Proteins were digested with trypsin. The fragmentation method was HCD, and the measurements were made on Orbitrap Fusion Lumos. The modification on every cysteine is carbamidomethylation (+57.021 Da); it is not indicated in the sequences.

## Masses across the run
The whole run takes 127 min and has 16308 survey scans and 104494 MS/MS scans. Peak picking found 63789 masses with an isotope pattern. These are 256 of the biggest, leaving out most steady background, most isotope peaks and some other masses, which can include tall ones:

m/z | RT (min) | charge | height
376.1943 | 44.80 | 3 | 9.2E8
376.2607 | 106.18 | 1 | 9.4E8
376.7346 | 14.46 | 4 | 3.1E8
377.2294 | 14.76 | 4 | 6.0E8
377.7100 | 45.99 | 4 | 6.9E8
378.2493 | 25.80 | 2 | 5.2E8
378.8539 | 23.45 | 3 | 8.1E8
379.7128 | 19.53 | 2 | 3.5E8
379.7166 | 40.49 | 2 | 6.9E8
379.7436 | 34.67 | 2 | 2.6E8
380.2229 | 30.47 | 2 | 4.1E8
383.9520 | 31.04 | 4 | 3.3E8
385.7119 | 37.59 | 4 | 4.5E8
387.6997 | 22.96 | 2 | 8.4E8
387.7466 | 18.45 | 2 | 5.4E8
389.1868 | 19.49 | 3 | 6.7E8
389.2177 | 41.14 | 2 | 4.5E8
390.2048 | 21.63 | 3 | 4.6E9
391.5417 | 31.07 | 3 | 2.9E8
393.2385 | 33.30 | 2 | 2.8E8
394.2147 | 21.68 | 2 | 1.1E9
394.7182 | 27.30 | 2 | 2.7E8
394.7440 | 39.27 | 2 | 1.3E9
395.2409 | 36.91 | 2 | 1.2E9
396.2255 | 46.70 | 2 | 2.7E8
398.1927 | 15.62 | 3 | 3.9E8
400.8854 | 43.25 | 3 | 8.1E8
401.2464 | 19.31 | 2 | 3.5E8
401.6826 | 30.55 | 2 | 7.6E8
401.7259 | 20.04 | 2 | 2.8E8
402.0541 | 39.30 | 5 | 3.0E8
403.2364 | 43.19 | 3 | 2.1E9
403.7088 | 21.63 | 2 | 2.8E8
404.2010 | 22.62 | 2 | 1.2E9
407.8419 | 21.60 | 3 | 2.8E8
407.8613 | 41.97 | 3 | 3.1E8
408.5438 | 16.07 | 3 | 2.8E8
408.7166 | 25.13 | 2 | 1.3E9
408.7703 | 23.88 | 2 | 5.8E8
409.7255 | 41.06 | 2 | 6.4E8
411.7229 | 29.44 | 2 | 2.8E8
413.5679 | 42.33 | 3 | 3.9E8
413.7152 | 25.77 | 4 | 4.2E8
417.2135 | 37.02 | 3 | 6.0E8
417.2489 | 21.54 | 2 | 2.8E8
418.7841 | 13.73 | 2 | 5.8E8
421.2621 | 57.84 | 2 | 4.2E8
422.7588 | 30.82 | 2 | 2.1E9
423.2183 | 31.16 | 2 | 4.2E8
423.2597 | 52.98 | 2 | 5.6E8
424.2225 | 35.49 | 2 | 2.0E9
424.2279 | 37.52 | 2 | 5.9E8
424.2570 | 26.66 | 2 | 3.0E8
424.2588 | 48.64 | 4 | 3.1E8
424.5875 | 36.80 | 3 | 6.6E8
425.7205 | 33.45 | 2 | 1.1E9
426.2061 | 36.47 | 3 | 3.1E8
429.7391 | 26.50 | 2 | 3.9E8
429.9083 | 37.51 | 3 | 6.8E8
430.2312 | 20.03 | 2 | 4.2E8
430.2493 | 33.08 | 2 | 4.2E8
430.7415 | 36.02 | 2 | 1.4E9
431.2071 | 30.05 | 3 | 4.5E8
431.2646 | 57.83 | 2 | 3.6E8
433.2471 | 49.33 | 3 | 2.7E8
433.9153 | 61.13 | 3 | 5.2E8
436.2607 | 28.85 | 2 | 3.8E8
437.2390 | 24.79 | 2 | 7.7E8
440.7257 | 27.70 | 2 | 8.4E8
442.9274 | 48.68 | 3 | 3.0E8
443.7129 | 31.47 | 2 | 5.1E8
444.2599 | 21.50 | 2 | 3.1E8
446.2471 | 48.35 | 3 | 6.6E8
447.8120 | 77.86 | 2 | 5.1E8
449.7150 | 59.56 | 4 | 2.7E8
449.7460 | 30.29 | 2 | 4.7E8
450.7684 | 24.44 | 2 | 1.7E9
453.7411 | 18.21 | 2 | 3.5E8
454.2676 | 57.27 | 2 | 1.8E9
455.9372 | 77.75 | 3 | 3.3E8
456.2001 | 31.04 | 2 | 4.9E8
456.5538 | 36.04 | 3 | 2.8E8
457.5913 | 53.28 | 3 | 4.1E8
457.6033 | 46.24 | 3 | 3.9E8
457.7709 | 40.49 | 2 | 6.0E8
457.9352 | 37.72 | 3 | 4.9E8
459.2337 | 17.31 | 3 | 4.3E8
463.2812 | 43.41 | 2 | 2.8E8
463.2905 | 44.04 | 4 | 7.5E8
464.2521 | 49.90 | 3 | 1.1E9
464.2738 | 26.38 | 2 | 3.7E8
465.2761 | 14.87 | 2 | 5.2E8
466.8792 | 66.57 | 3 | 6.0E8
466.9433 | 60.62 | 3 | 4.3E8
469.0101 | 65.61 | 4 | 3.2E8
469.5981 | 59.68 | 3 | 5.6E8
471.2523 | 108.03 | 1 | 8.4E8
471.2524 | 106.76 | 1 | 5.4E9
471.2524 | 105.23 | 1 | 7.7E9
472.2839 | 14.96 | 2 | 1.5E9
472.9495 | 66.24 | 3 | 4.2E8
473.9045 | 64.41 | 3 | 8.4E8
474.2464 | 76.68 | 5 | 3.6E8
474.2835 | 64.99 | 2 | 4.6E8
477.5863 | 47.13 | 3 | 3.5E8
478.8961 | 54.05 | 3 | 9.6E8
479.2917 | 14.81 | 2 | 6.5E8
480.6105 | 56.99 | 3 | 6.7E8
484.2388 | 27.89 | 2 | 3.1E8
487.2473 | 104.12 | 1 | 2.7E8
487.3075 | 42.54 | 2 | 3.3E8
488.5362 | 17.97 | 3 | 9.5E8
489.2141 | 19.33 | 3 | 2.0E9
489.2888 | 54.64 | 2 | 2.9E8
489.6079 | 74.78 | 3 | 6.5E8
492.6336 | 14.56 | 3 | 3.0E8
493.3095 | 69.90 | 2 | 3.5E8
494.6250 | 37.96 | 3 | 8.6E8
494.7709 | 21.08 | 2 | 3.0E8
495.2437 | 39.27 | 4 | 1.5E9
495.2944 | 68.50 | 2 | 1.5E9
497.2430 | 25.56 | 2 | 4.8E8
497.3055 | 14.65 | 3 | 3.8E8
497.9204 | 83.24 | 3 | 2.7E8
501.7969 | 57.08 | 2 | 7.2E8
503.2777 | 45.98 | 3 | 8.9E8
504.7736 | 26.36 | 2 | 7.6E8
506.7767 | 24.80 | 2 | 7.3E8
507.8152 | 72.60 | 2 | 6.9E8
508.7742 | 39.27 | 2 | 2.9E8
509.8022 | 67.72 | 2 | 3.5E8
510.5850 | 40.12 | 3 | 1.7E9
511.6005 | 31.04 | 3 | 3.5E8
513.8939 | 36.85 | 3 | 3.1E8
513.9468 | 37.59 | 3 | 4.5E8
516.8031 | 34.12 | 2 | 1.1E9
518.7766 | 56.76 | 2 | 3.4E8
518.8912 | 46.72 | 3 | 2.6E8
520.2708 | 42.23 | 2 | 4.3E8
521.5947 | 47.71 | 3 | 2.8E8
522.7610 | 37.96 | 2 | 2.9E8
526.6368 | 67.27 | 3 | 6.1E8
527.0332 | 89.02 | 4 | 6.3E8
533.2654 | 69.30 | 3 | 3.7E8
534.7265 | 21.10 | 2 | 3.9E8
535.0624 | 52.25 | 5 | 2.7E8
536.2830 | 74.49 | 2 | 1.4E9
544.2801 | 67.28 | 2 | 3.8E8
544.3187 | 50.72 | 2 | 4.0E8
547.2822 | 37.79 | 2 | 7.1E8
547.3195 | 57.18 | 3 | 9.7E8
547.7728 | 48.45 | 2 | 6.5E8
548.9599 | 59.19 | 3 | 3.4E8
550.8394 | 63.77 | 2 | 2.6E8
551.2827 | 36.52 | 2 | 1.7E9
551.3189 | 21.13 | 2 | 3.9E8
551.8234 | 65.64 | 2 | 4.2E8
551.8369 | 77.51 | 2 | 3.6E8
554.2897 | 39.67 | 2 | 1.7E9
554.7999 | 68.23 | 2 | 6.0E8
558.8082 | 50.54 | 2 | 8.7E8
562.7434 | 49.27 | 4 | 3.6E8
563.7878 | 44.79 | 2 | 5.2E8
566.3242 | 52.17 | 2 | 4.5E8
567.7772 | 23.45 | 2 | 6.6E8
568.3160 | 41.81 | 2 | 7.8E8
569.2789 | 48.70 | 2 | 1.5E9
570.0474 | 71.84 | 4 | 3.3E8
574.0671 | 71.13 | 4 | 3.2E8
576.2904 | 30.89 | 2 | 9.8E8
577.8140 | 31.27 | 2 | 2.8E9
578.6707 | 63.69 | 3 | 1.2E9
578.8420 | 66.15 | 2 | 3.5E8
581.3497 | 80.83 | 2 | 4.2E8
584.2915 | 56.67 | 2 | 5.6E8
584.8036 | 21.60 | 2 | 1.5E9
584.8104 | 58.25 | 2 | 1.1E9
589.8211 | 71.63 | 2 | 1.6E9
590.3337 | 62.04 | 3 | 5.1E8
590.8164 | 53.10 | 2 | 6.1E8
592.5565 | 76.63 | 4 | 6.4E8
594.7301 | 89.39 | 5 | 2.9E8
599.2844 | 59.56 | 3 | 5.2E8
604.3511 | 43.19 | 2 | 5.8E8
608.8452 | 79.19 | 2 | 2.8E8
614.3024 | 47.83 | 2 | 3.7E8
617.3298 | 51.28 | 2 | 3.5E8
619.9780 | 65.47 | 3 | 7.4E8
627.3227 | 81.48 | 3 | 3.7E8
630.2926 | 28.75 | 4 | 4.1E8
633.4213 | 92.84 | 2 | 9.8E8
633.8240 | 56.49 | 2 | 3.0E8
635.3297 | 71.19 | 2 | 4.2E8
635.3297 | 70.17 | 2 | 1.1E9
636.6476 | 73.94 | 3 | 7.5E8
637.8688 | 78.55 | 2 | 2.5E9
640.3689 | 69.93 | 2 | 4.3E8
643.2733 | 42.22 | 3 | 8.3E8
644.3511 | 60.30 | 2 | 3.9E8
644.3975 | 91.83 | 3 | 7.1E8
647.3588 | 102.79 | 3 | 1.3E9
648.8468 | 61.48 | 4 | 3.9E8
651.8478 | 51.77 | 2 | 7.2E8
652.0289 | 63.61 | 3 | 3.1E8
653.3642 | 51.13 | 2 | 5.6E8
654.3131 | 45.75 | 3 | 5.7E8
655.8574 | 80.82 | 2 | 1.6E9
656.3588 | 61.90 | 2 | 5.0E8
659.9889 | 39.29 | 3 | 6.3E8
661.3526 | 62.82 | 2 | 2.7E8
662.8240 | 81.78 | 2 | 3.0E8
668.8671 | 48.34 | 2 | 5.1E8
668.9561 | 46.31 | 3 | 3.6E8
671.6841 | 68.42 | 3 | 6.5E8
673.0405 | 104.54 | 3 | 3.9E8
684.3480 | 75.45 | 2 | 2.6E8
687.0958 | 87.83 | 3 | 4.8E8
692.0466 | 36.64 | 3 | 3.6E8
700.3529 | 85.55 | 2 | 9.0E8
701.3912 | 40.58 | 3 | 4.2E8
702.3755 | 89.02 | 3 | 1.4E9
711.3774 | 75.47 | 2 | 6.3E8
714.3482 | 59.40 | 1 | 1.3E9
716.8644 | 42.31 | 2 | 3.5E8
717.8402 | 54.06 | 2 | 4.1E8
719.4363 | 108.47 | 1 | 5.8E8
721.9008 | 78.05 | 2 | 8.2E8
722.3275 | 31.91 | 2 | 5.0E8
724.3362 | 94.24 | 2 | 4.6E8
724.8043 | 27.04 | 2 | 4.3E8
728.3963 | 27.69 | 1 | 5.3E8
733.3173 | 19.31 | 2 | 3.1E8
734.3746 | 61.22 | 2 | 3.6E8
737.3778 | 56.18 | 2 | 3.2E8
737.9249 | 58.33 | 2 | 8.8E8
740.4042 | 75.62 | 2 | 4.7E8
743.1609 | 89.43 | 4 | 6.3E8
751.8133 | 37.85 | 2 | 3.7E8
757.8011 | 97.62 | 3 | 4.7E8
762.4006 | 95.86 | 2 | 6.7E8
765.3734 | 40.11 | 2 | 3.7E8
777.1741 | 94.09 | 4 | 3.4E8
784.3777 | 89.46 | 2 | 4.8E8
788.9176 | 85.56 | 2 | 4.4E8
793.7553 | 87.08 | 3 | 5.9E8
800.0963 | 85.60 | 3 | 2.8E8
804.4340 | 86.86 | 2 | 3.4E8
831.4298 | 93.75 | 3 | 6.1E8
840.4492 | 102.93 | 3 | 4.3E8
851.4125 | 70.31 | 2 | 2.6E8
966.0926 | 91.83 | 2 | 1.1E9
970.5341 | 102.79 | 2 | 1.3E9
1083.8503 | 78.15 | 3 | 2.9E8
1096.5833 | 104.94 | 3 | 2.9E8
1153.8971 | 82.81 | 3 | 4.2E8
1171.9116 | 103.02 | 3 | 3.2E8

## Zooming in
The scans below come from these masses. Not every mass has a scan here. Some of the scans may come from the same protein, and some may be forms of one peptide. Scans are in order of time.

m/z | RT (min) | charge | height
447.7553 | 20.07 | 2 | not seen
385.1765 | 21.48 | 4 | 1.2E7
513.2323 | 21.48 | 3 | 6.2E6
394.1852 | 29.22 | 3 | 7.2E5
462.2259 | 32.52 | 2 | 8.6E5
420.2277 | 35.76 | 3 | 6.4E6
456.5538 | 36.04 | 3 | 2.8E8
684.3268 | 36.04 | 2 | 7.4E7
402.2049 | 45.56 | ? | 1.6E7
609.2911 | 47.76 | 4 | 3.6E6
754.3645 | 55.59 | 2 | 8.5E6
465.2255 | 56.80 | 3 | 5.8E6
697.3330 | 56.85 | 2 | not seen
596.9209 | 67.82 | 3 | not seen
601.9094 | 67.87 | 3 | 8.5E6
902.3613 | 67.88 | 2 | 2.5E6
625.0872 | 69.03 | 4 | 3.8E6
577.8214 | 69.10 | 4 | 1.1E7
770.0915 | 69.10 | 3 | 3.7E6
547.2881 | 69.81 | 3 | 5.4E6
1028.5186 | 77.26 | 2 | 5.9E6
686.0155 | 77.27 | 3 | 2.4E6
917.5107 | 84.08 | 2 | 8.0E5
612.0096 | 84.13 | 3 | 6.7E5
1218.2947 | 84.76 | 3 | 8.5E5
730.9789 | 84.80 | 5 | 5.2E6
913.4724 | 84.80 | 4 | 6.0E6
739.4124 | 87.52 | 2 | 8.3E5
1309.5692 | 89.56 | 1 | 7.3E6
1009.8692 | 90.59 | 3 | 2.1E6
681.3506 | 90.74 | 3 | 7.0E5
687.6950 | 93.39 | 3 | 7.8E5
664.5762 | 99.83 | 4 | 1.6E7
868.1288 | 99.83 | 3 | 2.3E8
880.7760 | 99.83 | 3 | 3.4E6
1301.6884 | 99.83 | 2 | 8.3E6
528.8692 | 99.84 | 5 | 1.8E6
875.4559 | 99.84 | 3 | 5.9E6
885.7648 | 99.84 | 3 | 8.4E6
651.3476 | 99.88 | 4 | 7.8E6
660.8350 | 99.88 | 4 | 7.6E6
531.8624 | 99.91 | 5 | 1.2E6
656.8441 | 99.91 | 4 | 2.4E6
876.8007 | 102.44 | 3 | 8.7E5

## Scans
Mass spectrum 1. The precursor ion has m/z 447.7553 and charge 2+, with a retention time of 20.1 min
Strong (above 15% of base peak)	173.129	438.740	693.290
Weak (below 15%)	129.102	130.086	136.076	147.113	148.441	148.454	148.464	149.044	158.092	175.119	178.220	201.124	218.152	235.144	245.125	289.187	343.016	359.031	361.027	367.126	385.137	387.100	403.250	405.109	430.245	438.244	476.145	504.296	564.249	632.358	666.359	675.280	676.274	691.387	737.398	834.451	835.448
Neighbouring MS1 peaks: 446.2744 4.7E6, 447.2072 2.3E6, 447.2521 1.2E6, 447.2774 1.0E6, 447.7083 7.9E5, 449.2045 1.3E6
Fragment assignments: parent-NH3++ = 438.740, y1 = 175.119, b5 = 632.358, immonium Y = 136.076, y6 = 737.398, parent-H2O++ = 438.244, b4 = 504.296, y5 = 666.359, y2-NH3 = 245.125, y1-NH3 = 158.092
Match: RAYLQSR as its M+1 isotope
Match probability: 90%
Runners-up: -

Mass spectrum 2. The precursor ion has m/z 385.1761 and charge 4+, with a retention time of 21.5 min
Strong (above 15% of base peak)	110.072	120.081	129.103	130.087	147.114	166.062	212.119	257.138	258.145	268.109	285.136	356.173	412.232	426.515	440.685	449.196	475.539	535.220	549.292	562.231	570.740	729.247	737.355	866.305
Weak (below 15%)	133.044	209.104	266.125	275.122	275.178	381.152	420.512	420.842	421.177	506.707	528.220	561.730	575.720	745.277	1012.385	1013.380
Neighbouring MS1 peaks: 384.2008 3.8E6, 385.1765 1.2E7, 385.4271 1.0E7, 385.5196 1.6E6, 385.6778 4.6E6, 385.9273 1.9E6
Fragment assignments: int. FH = 285.136, immonium H = 110.072, y10++ = 570.740, y11+++ = 426.515, y1-H2O = 129.103, y3 = 412.232, y7++ = 449.196, y2-NH3 = 258.145, immonium F = 120.081, y1 = 147.114, y9++ = 535.220, y4 = 549.292, y12+++ = 475.539, int. FHA = 356.173, y6 = 737.355, y10-NH3++ = 562.231, y1-NH3 = 130.087, y7-NH3++ = 440.685, int. HA = 209.104, int. HAGD = 381.152, y10-H2O++ = 561.730, int. HQ = 266.125, y8++ = 506.707, immonium C(cam) = 133.044
Match: IFHAGDCGMHHQK
Match probability: 99%
Runners-up: -

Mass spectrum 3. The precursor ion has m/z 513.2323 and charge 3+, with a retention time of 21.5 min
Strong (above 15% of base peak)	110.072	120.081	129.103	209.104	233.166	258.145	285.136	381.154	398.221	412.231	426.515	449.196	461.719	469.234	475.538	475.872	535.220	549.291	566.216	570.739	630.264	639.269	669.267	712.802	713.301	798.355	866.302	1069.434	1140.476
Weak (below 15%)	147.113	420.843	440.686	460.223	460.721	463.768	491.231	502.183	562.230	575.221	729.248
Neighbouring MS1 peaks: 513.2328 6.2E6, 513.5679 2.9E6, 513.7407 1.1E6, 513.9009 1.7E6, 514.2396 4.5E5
The same neutral mass as scan 2, at another charge and at about the same time. Shared peaks include that scan's y1, y3, y4, y7++, y9++, y10++, y11+++ and y12+++.
Fragment assignments: y11+++ = 426.515, y11++ = 639.269, y10++ = 570.739, a2 = 233.166, immonium H = 110.072, y12+++ isotope = 475.872, y12+++ = 475.538, b3 = 398.221, y7++ = 449.196, immonium F = 120.081, y3 = 412.231, int. HA = 209.104, int. FH = 285.136, y4 = 549.291, y12++ isotope = 713.301, y9 = 1069.434, y12++ = 712.802, y9++ = 535.220, y2-NH3 = 258.145, y11-H2O++ = 630.264, y1-H2O = 129.103, y10 = 1140.476, int. HAGD = 381.154, y7-NH3++ = 440.686, y10-NH3++ = 562.230, y1 = 147.113
Match: IFHAGDCGMHHQK
Match probability: 99%
Runners-up: -

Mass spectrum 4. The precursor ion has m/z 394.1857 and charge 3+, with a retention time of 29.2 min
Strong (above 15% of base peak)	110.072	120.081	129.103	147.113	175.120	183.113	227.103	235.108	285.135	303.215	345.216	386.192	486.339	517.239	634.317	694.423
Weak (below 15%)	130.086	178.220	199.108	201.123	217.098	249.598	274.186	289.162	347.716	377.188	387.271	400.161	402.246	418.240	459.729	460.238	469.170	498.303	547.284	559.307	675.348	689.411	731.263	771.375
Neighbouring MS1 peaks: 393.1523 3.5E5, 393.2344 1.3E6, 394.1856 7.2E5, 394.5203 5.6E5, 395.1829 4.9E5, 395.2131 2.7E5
Fragment assignments: immonium F = 120.081, y2 = 303.215, y5 = 634.317, y6++ = 386.192, y1 = 175.120, immonium H = 110.072, y8++ = 517.239, a2 = 235.108, int. FH = 285.135, int. DFH = 400.161, y7++ = 459.729, y6 = 771.375, int. HSED = 469.170, y6-H2O++ = 377.188, y4 = 547.284, y3 = 418.240
Match: FDFHSEDKR
Match probability: 99%
Runners-up: -

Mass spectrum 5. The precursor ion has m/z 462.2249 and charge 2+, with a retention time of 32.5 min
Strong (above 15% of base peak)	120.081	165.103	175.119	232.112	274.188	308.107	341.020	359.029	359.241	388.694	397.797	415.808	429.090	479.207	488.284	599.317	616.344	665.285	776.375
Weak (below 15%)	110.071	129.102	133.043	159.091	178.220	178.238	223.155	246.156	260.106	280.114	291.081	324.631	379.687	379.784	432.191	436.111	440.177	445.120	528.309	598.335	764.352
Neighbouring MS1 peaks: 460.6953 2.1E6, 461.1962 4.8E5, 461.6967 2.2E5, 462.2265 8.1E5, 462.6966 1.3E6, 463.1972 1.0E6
Fragment assignments: y5 = 616.344, immonium F = 120.081, y6 = 776.375, y4 = 488.284, y6++ = 388.694, y1 = 175.119, b2 = 308.107, y3 = 359.241, y5-NH3 = 599.317, immonium C(cam) = 133.043, y2 = 246.156, y6-H2O++ = 379.687, a2 = 280.114, y5-H2O = 598.335
Match: FCQELAR
Match probability: 99%
Runners-up: -

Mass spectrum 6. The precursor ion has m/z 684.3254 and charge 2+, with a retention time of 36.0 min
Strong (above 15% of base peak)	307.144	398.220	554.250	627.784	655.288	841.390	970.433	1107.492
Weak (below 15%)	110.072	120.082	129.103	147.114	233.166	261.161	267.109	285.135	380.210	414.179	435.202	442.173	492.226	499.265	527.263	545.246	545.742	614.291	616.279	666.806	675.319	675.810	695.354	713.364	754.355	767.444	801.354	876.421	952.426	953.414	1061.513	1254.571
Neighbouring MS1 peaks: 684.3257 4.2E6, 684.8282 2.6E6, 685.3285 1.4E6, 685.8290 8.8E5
Fragment assignments: y9++ = 554.250, y8 = 970.433, y7 = 841.390, b3 = 398.220, y10++ = 627.784, y9 = 1107.492, y5 = 655.288, y2 = 307.144, a2 = 233.166, y4 = 492.226, b4 = 527.263, immonium H = 110.072, int. HE = 267.109, int. FH = 285.135, y6 = 754.355, b6-H2O = 695.354, parent-H2O++ = 675.319, b9 = 1061.513, b6 = 713.364, y9-NH3++ = 545.742, b5 = 614.291, y9-H2O++ = 545.246, parent-NH3++ = 675.810, b7 = 876.421, y8-H2O = 952.426, b2 = 261.161, b3-H2O = 380.210, y1 = 147.114, y3 = 435.202, y10 = 1254.571, y1-H2O = 129.103, int. FHE = 414.179, y8-NH3 = 953.414, immonium F = 120.082, a4 = 499.265
Match: IFHESVYGQCK
Match probability: 99%
Runners-up: -

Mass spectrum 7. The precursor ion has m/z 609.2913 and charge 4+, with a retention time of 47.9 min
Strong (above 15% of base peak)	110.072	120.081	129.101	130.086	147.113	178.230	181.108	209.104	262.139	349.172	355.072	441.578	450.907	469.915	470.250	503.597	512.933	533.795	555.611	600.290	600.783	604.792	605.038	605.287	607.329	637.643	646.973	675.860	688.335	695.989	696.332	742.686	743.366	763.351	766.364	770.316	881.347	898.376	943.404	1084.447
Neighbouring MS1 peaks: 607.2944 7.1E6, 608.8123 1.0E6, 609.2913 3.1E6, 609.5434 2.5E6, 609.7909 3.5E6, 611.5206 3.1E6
Fragment assignments: y19+++ = 766.364, y18+++ = 742.686, immonium H = 110.072, parent-NH3++++ = 605.038, b2 = 209.104, parent-NH3++++ isotope = 605.287, y9 = 1084.447, b10++ = 607.329, parent-H2O++++ = 604.792, b13+++ = 512.933, y1 = 147.113, y6 = 770.316, b16+++ = 646.973, y1-H2O = 129.101, b11++ = 675.860, b19+++ = 763.351, a2 = 181.108, b9++ = 533.795, y2 = 262.139, y7 = 898.376, y3 = 349.172, y7-NH3 = 881.347, b11+++ = 450.907, b14+++ = 555.611, immonium F = 120.081, y1-NH3 = 130.086, b12+++ isotope = 470.250, y17+++ = 688.335, b12+++ = 469.915
Match: HAYLIRPSQFHGEQCNFSDK
Match probability: 99%
Runners-up: -

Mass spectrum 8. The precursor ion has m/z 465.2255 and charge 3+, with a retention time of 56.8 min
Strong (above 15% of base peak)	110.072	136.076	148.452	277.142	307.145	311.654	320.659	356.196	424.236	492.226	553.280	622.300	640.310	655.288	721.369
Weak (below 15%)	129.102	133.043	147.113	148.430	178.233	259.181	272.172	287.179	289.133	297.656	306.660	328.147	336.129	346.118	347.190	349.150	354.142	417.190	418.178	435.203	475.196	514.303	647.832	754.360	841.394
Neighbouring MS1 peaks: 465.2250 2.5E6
Against scan 6, the neutral mass is about 26.02 Da heavier. Recurring here: that scan's y1, y2, y3, y4, y5, y6 and y7. Moved by the same mass: that scan's b2 to 287.179, b3 to 424.236, b4 to 553.280, b5 to 640.310.
Fragment assignments: y4 = 492.226, y5 = 655.288, immonium Y = 136.076, b5 = 640.310, b5++ = 320.659, y2 = 307.145, b5-H2O = 622.300, b5-H2O++ = 311.654, b3 = 424.236, b6-H2O = 721.369, b4 = 553.280, immonium H = 110.072, b4++ = 277.142, y6 = 754.360, y5++ = 328.147, y3-NH3 = 418.178, y4-NH3 = 475.196, int. HES = 354.142, y1 = 147.113, int. HES-H2O = 336.129, y3-H2O = 417.190, int. YGQ = 349.150, a2 = 259.181, y2-H2O = 289.133, y1-H2O = 129.102, y7 = 841.394, int. GQC = 346.118, immonium C(cam) = 133.043, b2 = 287.179, y3 = 435.203
Match: (+26.02)-IFHESVYGQCK
Match probability: 90%
Runners-up: -

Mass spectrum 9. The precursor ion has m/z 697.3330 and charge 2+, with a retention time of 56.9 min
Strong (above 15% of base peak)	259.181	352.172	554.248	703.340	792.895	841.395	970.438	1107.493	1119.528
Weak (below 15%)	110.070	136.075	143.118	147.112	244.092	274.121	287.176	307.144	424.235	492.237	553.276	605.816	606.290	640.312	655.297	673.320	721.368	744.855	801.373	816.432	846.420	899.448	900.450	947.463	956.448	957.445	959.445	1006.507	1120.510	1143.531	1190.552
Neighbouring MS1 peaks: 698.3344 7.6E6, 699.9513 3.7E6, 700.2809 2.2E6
The same neutral mass as scan 8, at another charge and at about the same time. The peaks in common include scan 8's b2, b3, b4, b5, y1, y2, y5 and y7.
Fragment assignments: y9++ = 554.248, y9 = 1107.493, a2 = 259.181, y8 = 970.438, y7 = 841.395, y5 = 655.297, b3 = 424.235, b8 = 959.445, immonium H = 110.070, b4 = 553.276, b5 = 640.312, immonium Y = 136.075, y1 = 147.112, y2 = 307.144, b2 = 287.176, b6-H2O = 721.368
Match: (+26.02)-IFHESVYGQCK
Match probability: 85%
Runners-up: -

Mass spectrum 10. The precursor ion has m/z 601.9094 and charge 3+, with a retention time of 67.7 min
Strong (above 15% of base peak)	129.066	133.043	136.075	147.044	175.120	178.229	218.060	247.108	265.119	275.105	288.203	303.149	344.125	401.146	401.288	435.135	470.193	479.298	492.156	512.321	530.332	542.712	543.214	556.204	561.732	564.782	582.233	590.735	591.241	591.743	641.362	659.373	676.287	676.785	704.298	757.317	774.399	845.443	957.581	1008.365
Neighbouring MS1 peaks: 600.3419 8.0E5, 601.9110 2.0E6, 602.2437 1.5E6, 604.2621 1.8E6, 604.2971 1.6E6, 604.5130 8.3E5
Fragment assignments: y10++ isotope = 591.743, y4 = 530.332, y10++ = 591.241, b3-H2O = 435.135, y5 = 659.373, b4-H2O = 492.156, a2 = 265.119, y7 = 845.443, y6 = 774.399, y3 = 401.288, y1 = 175.120, y2 = 288.203, immonium C(cam) = 133.043, y5-H2O = 641.362, y9++ isotope = 543.214, immonium Y = 136.075, y9++ = 542.712, y10-H2O++ = 582.233, y12++ isotope = 676.785, y4-H2O = 512.321, int. CG = 218.060, y12++ = 676.287, b2-H2O = 275.105
Match: EYCGIPGEADEELLR with an iron(III) ion in place of three protons (+52.911 Da) (unlocalised)
Match probability: 90%
Runners-up: -

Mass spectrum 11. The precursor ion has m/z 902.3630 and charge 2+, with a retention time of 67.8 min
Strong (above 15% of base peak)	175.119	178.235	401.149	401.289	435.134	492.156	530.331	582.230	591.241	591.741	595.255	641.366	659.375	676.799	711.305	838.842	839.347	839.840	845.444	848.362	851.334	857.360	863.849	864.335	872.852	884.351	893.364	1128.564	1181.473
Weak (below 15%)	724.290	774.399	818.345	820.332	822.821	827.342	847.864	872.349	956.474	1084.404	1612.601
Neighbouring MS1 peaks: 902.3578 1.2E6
The same neutral mass as scan 10, at another charge and at about the same time. The peaks in common include scan 10's y1, y3, y4, y5, y6, y7 and y10++.
Fragment assignments: y10 = 1181.473, parent-H2O++ = 893.364, y10++ isotope = 591.741, y10++ = 591.241, y7 = 845.444, y1 = 175.119, b4-H2O = 492.156, y5 = 659.375, y5-H2O = 641.366, y4 = 530.331, y10-H2O++ = 582.230, b3-H2O = 435.134, y3 = 401.289, y6 = 774.399, y9 = 1084.404
Match: EYCGIPGEADEELLR with an iron(III) ion in place of three protons (+52.911 Da) (unlocalised)
Match probability: 90%
Runners-up: -

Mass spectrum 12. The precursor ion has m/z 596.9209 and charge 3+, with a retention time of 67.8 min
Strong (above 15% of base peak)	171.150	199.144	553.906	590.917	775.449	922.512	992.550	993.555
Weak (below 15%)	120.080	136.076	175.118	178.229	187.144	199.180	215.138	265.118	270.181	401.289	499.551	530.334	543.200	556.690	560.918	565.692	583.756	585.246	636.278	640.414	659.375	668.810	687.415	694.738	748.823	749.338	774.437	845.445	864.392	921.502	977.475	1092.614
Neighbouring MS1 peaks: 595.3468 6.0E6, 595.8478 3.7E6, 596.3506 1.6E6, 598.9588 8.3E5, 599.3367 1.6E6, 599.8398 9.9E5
Compared with scan 10, the neutral mass is about 14.97 Da lighter. Recurring here: scan 10's y1, y3, y4, y5 and y7. Moved by the same mass, divided by the ion's charge: that scan's y10++ to 583.756, y12++ to 668.810.
Fragment assignments: parent-H2O+++ = 590.917, y14+++ = 553.906, y13++ = 748.823, y5 = 659.375, y10++ = 583.756, y4 = 530.334, y1 = 175.118, y12++ = 668.810, y13+++ = 499.551, a2 = 265.118, immonium Y = 136.076, y3 = 401.289, y7 = 845.445
Match: EYCGIPGEADEELLR, carrying a calcium ion in place of two protons (+37.947 Da) at an undetermined site
Match probability: 75%
Runners-up: -

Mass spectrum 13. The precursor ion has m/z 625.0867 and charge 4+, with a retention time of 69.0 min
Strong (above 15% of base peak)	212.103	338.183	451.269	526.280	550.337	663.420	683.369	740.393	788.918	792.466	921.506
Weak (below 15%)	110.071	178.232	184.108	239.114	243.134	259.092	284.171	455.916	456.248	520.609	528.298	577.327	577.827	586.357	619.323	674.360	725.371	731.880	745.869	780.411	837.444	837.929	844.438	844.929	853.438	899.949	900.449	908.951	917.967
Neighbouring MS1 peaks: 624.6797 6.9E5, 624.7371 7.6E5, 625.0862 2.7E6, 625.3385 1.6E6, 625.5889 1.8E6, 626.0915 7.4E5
Fragment assignments: y13++ = 788.918, y11++ = 683.369, b5 = 550.337, y13+++ = 526.280, b7 = 792.466, b6 = 663.420, b8 = 921.506, int. PN = 212.103, b4 = 451.269, y12++ = 740.393, b3 = 338.183, y4 = 528.298, y13-NH3++ = 780.411, y14-NH3++ = 844.929, y14++ = 853.438, y9++ isotope = 577.827, y15++ = 917.967, y11+++ isotope = 456.248, b2 = 239.114, y9++ = 577.327, int. EE = 259.092, y14-H2O++ = 844.438, y11+++ = 455.916, y11-H2O++ = 674.360, int. LE = 243.134, y2 = 284.171, y15-H2O++ = 908.951, immonium H = 110.071, int. PN-CO = 184.108, y12-NH3++ = 731.880
Match: THVLVLEEPNPDVLRQEPFHK
Match probability: 99%
Runners-up: -

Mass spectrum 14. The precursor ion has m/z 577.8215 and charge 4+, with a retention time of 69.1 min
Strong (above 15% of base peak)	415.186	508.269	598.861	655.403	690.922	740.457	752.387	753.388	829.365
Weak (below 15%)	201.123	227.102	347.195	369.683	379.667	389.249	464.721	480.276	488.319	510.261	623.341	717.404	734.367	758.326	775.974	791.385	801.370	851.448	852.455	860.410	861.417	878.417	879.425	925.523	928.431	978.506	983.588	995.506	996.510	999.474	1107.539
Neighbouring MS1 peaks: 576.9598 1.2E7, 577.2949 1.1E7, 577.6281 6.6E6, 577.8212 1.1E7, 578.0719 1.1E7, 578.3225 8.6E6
Fragment assignments: y13++ = 690.922, y12++ = 655.403, b8 = 829.365, y11++ = 598.861, b8++ = 415.186, y14++ = 740.457, b10 = 999.474, y20+++ = 717.404, b9 = 928.431, b7++ = 379.667, b7 = 758.326, a8 = 801.370, b9++ = 464.721, y9 = 983.588, y4 = 488.319, y15++ = 775.974, int. VT = 201.123, y3 = 389.249
Match: GTARPDCAVAIGRPLGEVVTLR
Match probability: 90%
Runners-up: -
Likely co-fragmented peptide: RFGFPEGSVELYAEK (3+, m/z 576.96): y3 = 347.195, b4 = 508.269, y4 = 510.261, y5 = 623.341, b6 = 734.367, y6 = 752.387, b7 = 791.385, y7 = 851.448, b8 = 878.417, y9 = 995.506

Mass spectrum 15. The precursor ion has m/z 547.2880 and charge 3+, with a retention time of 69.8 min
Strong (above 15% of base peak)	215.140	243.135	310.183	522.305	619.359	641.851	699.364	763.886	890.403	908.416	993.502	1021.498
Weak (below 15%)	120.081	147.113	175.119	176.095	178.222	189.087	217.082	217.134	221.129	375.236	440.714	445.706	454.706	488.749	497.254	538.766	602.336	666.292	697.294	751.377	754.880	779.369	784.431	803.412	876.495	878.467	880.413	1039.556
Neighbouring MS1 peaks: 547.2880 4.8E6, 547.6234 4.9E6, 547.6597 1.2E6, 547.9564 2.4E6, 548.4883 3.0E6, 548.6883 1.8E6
Fragment assignments: y12++ = 699.364, y5 = 619.359, y13++ = 763.886, y5++ = 310.183, y11++ = 641.851, b8 = 908.416, a2 = 215.140, b9 = 1021.498, y4 = 522.305, a9 = 993.502, b2 = 243.135, b8-H2O = 890.403, y3 = 375.236, y13-H2O++ = 754.880, a8 = 880.413, y1 = 175.119, b8-H2O++ = 445.706, immonium F = 120.081, y9 = 1039.556, y5-NH3 = 602.336, y8 = 876.495, b8++ = 454.706
Match: LEDSRYGSLPFSIR
Match probability: 99%
Runners-up: -

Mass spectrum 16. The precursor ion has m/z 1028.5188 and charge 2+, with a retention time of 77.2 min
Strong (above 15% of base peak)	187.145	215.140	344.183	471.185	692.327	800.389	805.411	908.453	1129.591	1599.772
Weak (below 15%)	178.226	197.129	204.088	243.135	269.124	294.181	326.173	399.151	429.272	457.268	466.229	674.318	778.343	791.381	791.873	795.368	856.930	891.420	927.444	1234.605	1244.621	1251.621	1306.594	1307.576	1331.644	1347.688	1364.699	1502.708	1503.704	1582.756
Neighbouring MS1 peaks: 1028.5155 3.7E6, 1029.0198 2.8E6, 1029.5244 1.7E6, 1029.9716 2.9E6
Fragment assignments: y6 = 692.327, b3 = 344.183, y15++ = 800.389, y15 = 1599.772, y10 = 1129.591, b2 = 215.140, int. PGNSD = 471.185, y7 = 805.411, a2 = 187.145, b4 = 457.268, y16++ = 856.930, b13 = 1364.699, b12 = 1251.621, y2 = 294.181, a4 = 429.272, y12 = 1331.644, int. PGN = 269.124, y11 = 1244.621, y15-NH3 = 1582.756, y4 = 466.229, int. LE = 243.135, b13-NH3 = 1347.688, b2-H2O = 197.129, y14 isotope = 1503.704, b3-H2O = 326.173, y14 = 1502.708, y15-NH3++ = 791.873, int. PEGD = 399.151, b9 = 927.444, y6-H2O = 674.318, y15-H2O++ = 791.381, b12-NH3 = 1234.605
Match: TLEIPGNSDPNIIPEGDFK
Match probability: 99%
Runners-up: -

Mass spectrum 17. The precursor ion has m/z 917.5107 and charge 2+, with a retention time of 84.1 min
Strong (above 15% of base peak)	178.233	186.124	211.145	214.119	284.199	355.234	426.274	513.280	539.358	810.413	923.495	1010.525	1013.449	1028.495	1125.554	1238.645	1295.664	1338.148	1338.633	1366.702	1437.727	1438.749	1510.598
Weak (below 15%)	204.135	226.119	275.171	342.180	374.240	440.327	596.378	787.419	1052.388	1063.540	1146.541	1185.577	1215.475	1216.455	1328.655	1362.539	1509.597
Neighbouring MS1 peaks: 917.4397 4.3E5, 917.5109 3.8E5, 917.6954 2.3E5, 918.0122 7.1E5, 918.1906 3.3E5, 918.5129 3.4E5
Fragment assignments: y8 = 810.413, y13 = 1295.664, y11 = 1125.554, y14 = 1366.702, y10 = 1010.525, y15 = 1437.727, y12 = 1238.645, int. GLLA = 355.234, b3 = 284.199, y5 = 513.280, b6 = 539.358, int. LP = 211.145, y9 = 923.495, b7 = 596.378
Match: LGLLAAGLDSLPAESPGPR
Match probability: 99%
Runners-up: -

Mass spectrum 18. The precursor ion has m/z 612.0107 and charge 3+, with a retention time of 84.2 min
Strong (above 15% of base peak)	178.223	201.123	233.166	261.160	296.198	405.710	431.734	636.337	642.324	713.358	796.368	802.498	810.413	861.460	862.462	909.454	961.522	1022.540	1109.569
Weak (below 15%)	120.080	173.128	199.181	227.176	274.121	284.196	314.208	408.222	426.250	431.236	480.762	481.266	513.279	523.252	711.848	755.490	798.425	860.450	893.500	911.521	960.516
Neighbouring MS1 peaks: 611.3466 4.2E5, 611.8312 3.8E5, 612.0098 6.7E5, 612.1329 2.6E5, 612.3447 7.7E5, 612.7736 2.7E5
Same neutral mass as scan 17, at another charge and at about the same time. Shared peaks include scan 17's b3, y5 and y8.
Fragment assignments: y8 = 810.413, y8++ = 405.710, y7 = 713.358, y6 = 642.324, y5 = 513.279, b10 = 911.521, y4 = 426.250, b3 = 284.196
Match: LGLLAAGLDSLPAESPGPR
Match probability: 90%
Runners-up: -

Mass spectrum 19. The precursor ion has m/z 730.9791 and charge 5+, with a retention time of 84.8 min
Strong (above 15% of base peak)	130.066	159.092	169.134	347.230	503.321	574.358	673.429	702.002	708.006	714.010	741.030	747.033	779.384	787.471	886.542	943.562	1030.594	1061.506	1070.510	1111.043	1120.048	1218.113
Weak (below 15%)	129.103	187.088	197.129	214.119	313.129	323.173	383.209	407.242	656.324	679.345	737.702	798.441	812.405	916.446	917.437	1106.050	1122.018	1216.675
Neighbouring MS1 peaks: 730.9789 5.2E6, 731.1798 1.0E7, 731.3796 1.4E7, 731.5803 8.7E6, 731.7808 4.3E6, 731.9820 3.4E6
Fragment assignments: immonium W = 159.092, b21++ = 1120.048, y8 = 787.471, y6 = 574.358, b21-H2O++ = 1111.043, y11 = 1030.594, y10 = 943.562, b23++ = 1218.113, y5 = 503.321, b21+++ = 747.033, b20-H2O++ = 1061.506, b20+++ = 714.010, y7 = 673.429, y3 = 347.230, int. VP-CO = 169.134, b20++ = 1070.510, y9 = 886.542, b22+++ = 779.384, b23+++ = 812.405, y12 = 1216.675, b4 = 407.242, int. VP = 197.129, b12++ = 679.345, int. VN = 214.119, int. PVW = 383.209, y1-H2O = 129.103
Match: LGVHPLSCHGWILGEHGDSSVPVWSGVNVAGVSLK
Match probability: 90%
Runners-up: -

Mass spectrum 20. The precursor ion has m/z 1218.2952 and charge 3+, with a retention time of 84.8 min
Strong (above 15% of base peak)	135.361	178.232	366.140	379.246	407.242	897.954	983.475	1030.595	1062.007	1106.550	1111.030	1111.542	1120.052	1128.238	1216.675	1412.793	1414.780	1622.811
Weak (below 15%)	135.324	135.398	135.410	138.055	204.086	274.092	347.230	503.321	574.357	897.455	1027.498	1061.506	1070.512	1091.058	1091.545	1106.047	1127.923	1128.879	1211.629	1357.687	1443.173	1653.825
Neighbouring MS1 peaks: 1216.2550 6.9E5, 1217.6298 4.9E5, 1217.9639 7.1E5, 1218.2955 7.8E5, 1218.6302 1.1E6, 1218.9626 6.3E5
Fragment assignments: y14 = 1412.793, b21++ = 1120.052, b4 = 407.242, b21-H2O++ = 1111.030, y31++ = 1622.811, y12 = 1216.675, b20-H2O++ isotope = 1062.007, b18++ = 983.475, a4 = 379.246, y11 = 1030.595, b16++ isotope = 897.954, b20++ = 1070.512, parent-H2O+++ = 1211.629, b20-H2O++ = 1061.506, b12 = 1357.687, b16++ = 897.455, y6 = 574.357, y5 = 503.321, y22++ = 1091.058, y3 = 347.230
Match: LGVHPLSCHGWILGEHGDSSVPVWSGVNVAGVSLK as its M+2 isotope
Match probability: 90%
Runners-up: -

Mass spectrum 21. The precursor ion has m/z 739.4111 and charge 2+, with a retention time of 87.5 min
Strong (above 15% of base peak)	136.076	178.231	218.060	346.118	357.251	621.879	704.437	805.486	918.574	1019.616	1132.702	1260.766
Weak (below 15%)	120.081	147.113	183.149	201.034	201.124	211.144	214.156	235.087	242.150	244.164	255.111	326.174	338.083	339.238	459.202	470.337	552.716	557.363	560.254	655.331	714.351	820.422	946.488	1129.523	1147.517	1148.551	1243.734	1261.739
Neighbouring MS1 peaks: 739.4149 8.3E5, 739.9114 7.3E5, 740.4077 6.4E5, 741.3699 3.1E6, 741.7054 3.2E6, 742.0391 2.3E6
Fragment assignments: y9 = 1019.616, y3 = 357.251, y10 = 1132.702, y7 = 805.486, y8 = 918.574, b3 = 346.118, y11 = 1260.766, b2 = 218.060, y11-H2O++ = 621.879, y6 = 704.437, b4 = 459.202, y5 = 557.363, y1 = 147.113, b6-H2O = 655.331, y11-NH3 = 1243.734, b5 = 560.254, int. QL = 242.150, int. IP-CO = 183.149, immonium F = 120.081, y4 = 470.337, y3-H2O = 339.238, int. IP = 211.144, int. QL-CO = 214.156, int. SI = 201.124
Match: GCQLTLTFSIPIK
Match probability: 99%
Runners-up: -

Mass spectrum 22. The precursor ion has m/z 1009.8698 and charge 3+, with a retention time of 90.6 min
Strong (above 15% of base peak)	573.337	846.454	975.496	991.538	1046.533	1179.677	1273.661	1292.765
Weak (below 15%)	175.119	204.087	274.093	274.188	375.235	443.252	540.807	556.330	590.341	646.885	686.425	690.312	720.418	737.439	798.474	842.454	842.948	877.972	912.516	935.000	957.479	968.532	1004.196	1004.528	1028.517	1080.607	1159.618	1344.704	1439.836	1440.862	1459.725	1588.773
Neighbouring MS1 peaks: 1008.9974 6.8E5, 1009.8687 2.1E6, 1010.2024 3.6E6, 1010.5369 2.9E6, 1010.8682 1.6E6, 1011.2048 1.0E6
Fragment assignments: y5 = 573.337, y9 = 1046.533, y8 = 975.496, b12 = 1179.677, y7 = 846.454, b13 = 1292.765, b19++ = 991.538, y11 = 1273.661, y10 = 1159.618, b12++ = 590.341, y6 = 686.425, b9 = 912.516, y1 = 175.119, parent-NH3+++ isotope = 1004.528, b11 = 1080.607, y13 = 1459.725, b11++ = 540.807, b4 = 443.252, b16++ isotope = 842.948, b18++ = 935.000, b13++ = 646.885, y12 = 1344.704, b16++ = 842.454, b8 = 798.474, b17++ = 877.972, b14++ = 720.418, b14 = 1439.836, y14 = 1588.773, y9-H2O = 1028.517, y2 = 274.188, y8-H2O = 957.479, y3 = 375.235, parent-NH3+++ = 1004.196
Match: LSLELGGKNPAVIFEDANLAECIPTTVR
Match probability: 99%
Runners-up: -

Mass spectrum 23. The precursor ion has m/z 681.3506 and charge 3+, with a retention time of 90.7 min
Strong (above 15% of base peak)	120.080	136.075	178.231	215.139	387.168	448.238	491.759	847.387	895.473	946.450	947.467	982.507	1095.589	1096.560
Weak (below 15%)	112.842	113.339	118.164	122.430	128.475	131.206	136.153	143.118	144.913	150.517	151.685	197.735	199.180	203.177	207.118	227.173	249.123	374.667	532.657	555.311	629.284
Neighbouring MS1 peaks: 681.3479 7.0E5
Fragment assignments: y8 = 895.473, y8++ = 448.238, y9 = 982.507, b7 = 847.387, b8 = 946.450, b3-H2O = 387.168, y9++ = 491.759, immonium F = 120.080, y10 = 1095.589, a2 = 249.123
Match: EFQIEEAVISPGFNVFSK as its M+1 isotope
Match probability: 60%
Runners-up: -

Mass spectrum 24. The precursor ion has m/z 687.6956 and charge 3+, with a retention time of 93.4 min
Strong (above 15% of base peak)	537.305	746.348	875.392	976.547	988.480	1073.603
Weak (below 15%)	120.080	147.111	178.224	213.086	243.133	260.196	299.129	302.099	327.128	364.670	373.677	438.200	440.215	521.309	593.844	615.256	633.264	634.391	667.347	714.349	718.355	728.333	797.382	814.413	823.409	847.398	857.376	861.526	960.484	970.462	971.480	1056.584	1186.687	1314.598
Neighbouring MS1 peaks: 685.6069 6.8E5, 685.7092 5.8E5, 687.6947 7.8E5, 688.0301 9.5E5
Fragment assignments: y9 = 1073.603, b8 = 875.392, y9++ = 537.305, b9 = 988.480, b7 = 746.348, y8 = 976.547, y5 = 634.391, b6 = 633.264, y7 = 861.526, b6-H2O = 615.256, b7-H2O++ = 364.670, y4 = 521.309, b7-H2O = 728.333, y10++ = 593.844, int. PDN = 327.128, a9 = 960.484, y9-NH3 = 1056.584, b8-H2O = 857.376, y10 = 1186.687, b9-H2O = 970.462, int. PD = 213.086, int. LPDN = 440.215, y1 = 147.111, b13++ = 714.349, b8++ = 438.200, int. LE = 243.133, int. PDNILN = 667.347, a7 = 718.355, b12 = 1314.598, immonium F = 120.080, a8 = 847.398, b7++ = 373.677, y2 = 260.196
Match: HGYTSSLELPDNILNFIK
Match probability: 99%
Runners-up: -

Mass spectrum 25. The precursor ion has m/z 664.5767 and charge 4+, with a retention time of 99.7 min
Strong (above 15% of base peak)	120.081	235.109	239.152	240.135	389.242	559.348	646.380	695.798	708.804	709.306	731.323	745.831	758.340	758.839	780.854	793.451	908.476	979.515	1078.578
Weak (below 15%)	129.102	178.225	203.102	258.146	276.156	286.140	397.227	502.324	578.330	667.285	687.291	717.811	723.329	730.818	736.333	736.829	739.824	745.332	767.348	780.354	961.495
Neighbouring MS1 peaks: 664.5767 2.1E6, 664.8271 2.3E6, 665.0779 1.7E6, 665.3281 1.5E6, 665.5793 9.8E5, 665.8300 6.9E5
Fragment assignments: y6 = 646.380, y9 = 979.515, y8 = 908.476, y5 = 559.348, y7 = 793.451, immonium F = 120.081, y10 = 1078.578, y3 = 389.242, b2-NH3 = 240.135, b2-H2O = 239.152, b13-H2O++ isotope = 780.854, int. FS = 235.109, y7++ = 397.227, y9-H2O = 961.495, b13-H2O++ = 780.354, y2 = 276.156, int. VAD = 286.140, y1-H2O = 129.102, y2-H2O = 258.146, b5-NH3 = 578.330, y4 = 502.324, b12++ = 739.824
Match: QKPQITEEQLETVVADFSGLLEK and an iron(III) ion in place of three protons (+52.911 Da), position not fixed by the fragments
Match probability: 90%
Runners-up: -

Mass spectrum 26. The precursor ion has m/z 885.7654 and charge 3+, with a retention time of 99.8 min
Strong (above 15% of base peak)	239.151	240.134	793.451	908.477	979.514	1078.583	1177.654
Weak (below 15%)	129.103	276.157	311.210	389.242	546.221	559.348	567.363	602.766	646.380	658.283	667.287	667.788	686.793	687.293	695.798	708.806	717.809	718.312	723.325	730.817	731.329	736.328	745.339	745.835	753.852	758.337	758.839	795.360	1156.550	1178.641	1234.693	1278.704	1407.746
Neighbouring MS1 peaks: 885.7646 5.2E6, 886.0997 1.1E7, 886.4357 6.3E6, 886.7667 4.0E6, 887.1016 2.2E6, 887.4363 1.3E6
Same neutral mass as scan 25, in a different charge state and at about the same time. A modification may sit on another residue here, which would move the fragments between the two sites. Shared peaks include that scan's y2, y3, y5, y6, y7, y8, y9 and y10.
Fragment assignments: y10 = 1078.583, y9 = 979.514, y8 = 908.477, b2-H2O = 239.151, b2-NH3 = 240.134, y7 = 793.451, y11 = 1177.654, y12 = 1278.704, y1-H2O = 129.103, y6 = 646.380, y5 = 559.348, y3 = 389.242, y13 = 1407.746, y2 = 276.157, b12-H2O++ = 730.817
Match: QKPQITEEQLETVVADFSGLLEK with an iron(III) ion in place of three protons (+52.911 Da); the site is not settled
Match probability: 90%
Runners-up: -

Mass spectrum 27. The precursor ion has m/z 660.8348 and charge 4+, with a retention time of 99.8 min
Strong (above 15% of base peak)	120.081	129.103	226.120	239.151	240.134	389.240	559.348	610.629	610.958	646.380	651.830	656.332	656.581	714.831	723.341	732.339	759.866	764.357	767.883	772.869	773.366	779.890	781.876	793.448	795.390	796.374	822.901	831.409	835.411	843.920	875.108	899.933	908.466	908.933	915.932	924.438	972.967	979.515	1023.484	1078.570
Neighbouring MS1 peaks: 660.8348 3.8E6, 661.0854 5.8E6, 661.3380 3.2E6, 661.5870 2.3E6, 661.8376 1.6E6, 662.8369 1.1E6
Compared with scan 26, this peptide measures about 14.96 Da lighter. Recurring here: scan 26's y3, y5, y6, y7, y8, y9 and y10.
Fragment assignments: y6 = 646.380, y8 = 908.466, y9 = 979.515, y7 = 793.448, y13++ = 723.341, y5 = 559.348, b16-NH3++ = 915.932, b13++ = 781.876, b13-NH3++ = 773.366, parent-H2O++++ = 656.332, y14++ = 779.890, immonium F = 120.081, y18++ = 1023.484, parent-NH3++++ = 656.581, y17++ = 972.967, b13-H2O++ = 772.869, b2-NH3 = 240.134, y15++ = 843.920, b2-H2O = 239.151, y13-NH3++ = 714.831, b14-NH3++ = 822.901, b14++ = 831.409, y15-NH3++ = 835.411, b12++ = 732.339, b16++ = 924.438, y1-H2O = 129.103, y3 = 389.240, y16-NH3++ = 899.933, y10 = 1078.570, int. PQ = 226.120
Match: QKPQITEEQLETVVADFSGLLEK with a calcium ion in place of two protons (+37.947 Da) (unlocalised)
Match probability: 90%
Runners-up: -

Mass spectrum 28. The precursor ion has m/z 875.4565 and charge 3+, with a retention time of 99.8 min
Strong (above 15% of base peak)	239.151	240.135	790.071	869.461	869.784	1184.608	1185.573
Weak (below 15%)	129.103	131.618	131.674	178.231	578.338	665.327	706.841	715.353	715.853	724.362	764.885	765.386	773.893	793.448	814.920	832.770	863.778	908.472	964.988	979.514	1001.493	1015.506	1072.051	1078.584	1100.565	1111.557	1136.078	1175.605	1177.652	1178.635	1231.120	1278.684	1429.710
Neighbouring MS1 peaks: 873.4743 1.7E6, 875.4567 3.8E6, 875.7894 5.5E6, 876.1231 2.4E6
Relative to scan 27, the neutral mass is about 15.96 Da lighter. The peaks in common include scan 27's y7, y8, y9 and y10. Moved by the same mass, divided by the ion's charge: that scan's b12++ to 724.362, b13++ to 773.893, y17++ to 964.988, y18++ to 1015.506.
Fragment assignments: y21++ = 1184.608, parent-NH3+++ = 869.784, parent-H2O+++ = 869.461, b2-H2O = 239.151, b2-NH3 = 240.135, y21+++ = 790.071, y10 = 1078.584, y9 = 979.514, y1-H2O = 129.103, y18++ = 1015.506, y19++ = 1072.051, y8 = 908.472, b13-NH3++ = 765.386, y7 = 793.448, b13++ = 773.893, b12-NH3++ = 715.853, y22+++ = 832.770, y11 = 1177.652, y12 = 1278.684, y21-H2O++ = 1175.605, b12++ = 724.362, b13-H2O++ = 764.885, b22-NH3++ = 1231.120, y17++ = 964.988, b5-NH3 = 578.338, y13 = 1429.710, b14-NH3++ = 814.920, y20++ = 1136.078, b11-NH3++ = 665.327
Match: QKPQITEEQLETVVADFSGLLEK with a sodium ion in place of a proton (+21.982 Da) (unlocalised)
Match probability: 90%
Runners-up: -

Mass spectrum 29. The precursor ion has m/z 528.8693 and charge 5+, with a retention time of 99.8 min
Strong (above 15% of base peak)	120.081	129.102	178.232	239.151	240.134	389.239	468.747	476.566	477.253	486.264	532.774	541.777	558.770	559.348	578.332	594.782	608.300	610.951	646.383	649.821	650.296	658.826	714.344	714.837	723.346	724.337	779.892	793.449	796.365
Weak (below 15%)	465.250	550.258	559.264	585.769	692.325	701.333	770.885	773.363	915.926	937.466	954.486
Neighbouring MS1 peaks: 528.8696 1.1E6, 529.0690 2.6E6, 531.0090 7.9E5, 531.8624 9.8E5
Fragment assignments: y12++ = 658.826, y13++ = 723.346, y13-H2O++ = 714.344, y13-NH3++ = 714.837, immonium F = 120.081, y14++ = 779.892, y10++ = 558.770, b2-NH3 = 240.134, y6 = 646.383, b5-NH3 = 578.332, y3 = 389.239, b9++ = 541.777, y5 = 559.348, y12-H2O++ = 649.821, b9-H2O++ = 532.774, y11++ = 608.300, y1-H2O = 129.102, b2-H2O = 239.151, y7 = 793.449, b8-H2O++ = 468.747, b8-NH3 = 937.466, b8 = 954.486, y14-H2O++ = 770.885, b4-NH3 = 465.250, y10-NH3++ = 550.258, b16-NH3++ = 915.926
Match: QKPQITEEQLETVVADFSGLLEK + a calcium ion in place of two protons (+37.947 Da) (site open)
Match probability: 40%
Runners-up: -

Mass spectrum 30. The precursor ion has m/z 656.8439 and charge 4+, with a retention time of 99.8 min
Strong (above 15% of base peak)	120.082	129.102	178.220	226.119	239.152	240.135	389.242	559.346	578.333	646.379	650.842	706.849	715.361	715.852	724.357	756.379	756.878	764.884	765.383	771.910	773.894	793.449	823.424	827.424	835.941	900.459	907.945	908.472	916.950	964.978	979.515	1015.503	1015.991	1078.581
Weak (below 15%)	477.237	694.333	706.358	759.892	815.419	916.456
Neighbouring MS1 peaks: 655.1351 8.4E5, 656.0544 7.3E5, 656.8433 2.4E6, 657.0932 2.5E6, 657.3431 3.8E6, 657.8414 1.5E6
The same neutral mass as scan 28, at another charge and at about the same time. The peaks in common include that scan's b12++, b13++, y7, y8, y9, y10, y17++ and y18++.
Fragment assignments: y8 = 908.472, y9 = 979.515, y6 = 646.379, y13++ = 715.361, b12-NH3++ = 715.852, y7 = 793.449, b12++ = 724.357, b13-NH3++ = 765.383, immonium F = 120.082, y5 = 559.346, b13++ = 773.894, b13-H2O++ = 764.884, b16-NH3++ = 907.945, y14++ = 771.910, y18++ = 1015.503, y16++ = 900.459, y17++ = 964.978, b2-H2O = 239.152, y10 = 1078.581, b2-NH3 = 240.135, y13-NH3++ = 706.849, b14++ = 823.424, y3 = 389.242, y15++ = 835.941, b16++ isotope = 916.950, b5-NH3 = 578.333, y1-H2O = 129.102, y15-NH3++ = 827.424, int. PQ = 226.119, b16++ = 916.456, y13-H2O++ = 706.358
Match: QKPQITEEQLETVVADFSGLLEK + a sodium ion in place of a proton (+21.982 Da) (site open)
Match probability: 90%
Runners-up: -

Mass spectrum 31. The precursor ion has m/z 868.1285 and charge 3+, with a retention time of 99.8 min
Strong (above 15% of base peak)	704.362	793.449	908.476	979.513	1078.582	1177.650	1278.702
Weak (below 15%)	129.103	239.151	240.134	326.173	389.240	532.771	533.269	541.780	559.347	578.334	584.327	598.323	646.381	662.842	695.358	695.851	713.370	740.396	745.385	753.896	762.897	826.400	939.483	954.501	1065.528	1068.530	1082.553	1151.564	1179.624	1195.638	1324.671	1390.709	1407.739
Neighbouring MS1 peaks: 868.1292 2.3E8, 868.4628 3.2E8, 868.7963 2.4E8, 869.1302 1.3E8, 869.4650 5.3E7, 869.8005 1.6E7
Relative to scan 30, this peptide measures about 21.98 Da lighter. Shared peaks include scan 30's y3, y5, y6, y7, y8, y9 and y10. Moved by the same mass, divided by the ion's charge: scan 30's b12++ to 713.370, b13++ to 762.897.
Fragment assignments: y10 = 1078.582, y9 = 979.513, y8 = 908.476, y12 = 1278.702, y11 = 1177.650, y7 = 793.449, b12++ = 713.370, y13 = 1407.739, b9 = 1082.553, b2-NH3 = 240.134, b9++ = 541.780, b13-H2O++ = 753.896, y6 = 646.381, b2-H2O = 239.151, b11++ = 662.842, y5 = 559.347, b9-NH3 = 1065.528, y1-H2O = 129.103, y3 = 389.240, b10 = 1195.638, b5-NH3 = 578.334, y13-NH3 = 1390.709, b13++ = 762.897, b11 = 1324.671, b10++ = 598.323, b9-NH3++ = 533.269, b8 = 954.501, b9-H2O++ = 532.771
Match: QKPQITEEQLETVVADFSGLLEK
Match probability: 99%
Runners-up: -

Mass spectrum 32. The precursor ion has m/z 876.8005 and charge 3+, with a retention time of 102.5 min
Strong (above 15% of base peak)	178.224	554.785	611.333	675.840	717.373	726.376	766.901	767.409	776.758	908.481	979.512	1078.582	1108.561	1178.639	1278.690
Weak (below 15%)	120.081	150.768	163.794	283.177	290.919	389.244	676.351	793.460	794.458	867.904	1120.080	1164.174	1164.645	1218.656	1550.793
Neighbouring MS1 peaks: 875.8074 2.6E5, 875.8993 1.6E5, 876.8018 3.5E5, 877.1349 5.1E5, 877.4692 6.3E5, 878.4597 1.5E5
Fragment assignments: y10 = 1078.582, y9 = 979.512, b12-H2O++ = 717.373, y8 = 908.481, b9++ = 554.785, b12++ = 726.376, b10++ = 611.333, y12 = 1278.690, b9 = 1108.561, b13-H2O++ isotope = 767.409, b11++ = 675.840, b13-H2O++ = 766.901, y7 isotope = 794.458, y7 = 793.460, y3 = 389.244, b13 = 1550.793, immonium F = 120.081, b2 = 283.177
Match: (+26.02)-QKPQITEEQLETVVADFSGLLEK
Match probability: 35%
Runners-up: -

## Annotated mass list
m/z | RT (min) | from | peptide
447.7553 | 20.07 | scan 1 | RAYLQSR as its M+1 isotope
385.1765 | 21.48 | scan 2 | IFHAGDCGMHHQK
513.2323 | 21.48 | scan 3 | IFHAGDCGMHHQK
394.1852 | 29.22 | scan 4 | FDFHSEDKR
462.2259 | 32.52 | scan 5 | FCQELAR
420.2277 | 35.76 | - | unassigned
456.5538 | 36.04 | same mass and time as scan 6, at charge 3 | IFHESVYGQCK
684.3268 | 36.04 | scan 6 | IFHESVYGQCK
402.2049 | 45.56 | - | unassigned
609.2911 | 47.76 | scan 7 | HAYLIRPSQFHGEQCNFSDK
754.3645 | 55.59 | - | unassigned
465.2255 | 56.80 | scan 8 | (+26.02)-IFHESVYGQCK
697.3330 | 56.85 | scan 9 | (+26.02)-IFHESVYGQCK
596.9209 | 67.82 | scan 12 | EYCGIPGEADEELLR and a calcium ion in place of two protons (+37.947 Da), position not fixed by the fragments (uncertain)
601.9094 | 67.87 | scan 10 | EYCGIPGEADEELLR with an iron(III) ion in place of three protons (+52.911 Da); the site is not settled
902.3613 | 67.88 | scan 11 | EYCGIPGEADEELLR with an iron(III) ion in place of three protons (+52.911 Da) (unlocalised)
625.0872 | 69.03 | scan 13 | THVLVLEEPNPDVLRQEPFHK
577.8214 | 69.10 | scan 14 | GTARPDCAVAIGRPLGEVVTLR
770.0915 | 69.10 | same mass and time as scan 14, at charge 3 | GTARPDCAVAIGRPLGEVVTLR
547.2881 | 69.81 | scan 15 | LEDSRYGSLPFSIR
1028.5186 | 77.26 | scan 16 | TLEIPGNSDPNIIPEGDFK
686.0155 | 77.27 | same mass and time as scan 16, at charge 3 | TLEIPGNSDPNIIPEGDFK
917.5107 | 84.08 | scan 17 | LGLLAAGLDSLPAESPGPR
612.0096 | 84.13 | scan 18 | LGLLAAGLDSLPAESPGPR
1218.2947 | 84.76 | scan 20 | LGVHPLSCHGWILGEHGDSSVPVWSGVNVAGVSLK as its M+2 isotope
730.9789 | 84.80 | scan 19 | LGVHPLSCHGWILGEHGDSSVPVWSGVNVAGVSLK
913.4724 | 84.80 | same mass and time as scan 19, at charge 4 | LGVHPLSCHGWILGEHGDSSVPVWSGVNVAGVSLK
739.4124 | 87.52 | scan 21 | GCQLTLTFSIPIK
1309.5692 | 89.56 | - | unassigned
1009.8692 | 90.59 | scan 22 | LSLELGGKNPAVIFEDANLAECIPTTVR
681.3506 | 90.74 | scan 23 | EFQIEEAVISPGFNVFSK as its M+1 isotope (uncertain)
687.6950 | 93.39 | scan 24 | HGYTSSLELPDNILNFIK
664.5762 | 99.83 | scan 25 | QKPQITEEQLETVVADFSGLLEK with an iron(III) ion in place of three protons (+52.911 Da) (unlocalised)
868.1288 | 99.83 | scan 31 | QKPQITEEQLETVVADFSGLLEK
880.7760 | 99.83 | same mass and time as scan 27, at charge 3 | QKPQITEEQLETVVADFSGLLEK with a calcium ion in place of two protons (+37.947 Da); the site is not settled
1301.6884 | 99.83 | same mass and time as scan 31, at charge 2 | QKPQITEEQLETVVADFSGLLEK
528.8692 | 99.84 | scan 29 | QKPQITEEQLETVVADFSGLLEK and a calcium ion in place of two protons (+37.947 Da), position not fixed by the fragments (only a guess)
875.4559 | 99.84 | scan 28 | QKPQITEEQLETVVADFSGLLEK with a sodium ion in place of a proton (+21.982 Da) (unlocalised)
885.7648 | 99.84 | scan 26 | QKPQITEEQLETVVADFSGLLEK with an iron(III) ion in place of three protons (+52.911 Da); the site is not settled
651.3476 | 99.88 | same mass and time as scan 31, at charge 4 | QKPQITEEQLETVVADFSGLLEK
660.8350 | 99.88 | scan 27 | QKPQITEEQLETVVADFSGLLEK with a calcium ion in place of two protons (+37.947 Da) (unlocalised)
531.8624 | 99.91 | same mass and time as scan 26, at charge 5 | QKPQITEEQLETVVADFSGLLEK with an iron(III) ion in place of three protons (+52.911 Da); the site is not settled
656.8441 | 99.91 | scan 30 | QKPQITEEQLETVVADFSGLLEK with a sodium ion in place of a proton (+21.982 Da) (unlocalised)
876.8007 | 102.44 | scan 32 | (+26.02)-QKPQITEEQLETVVADFSGLLEK (only a guess)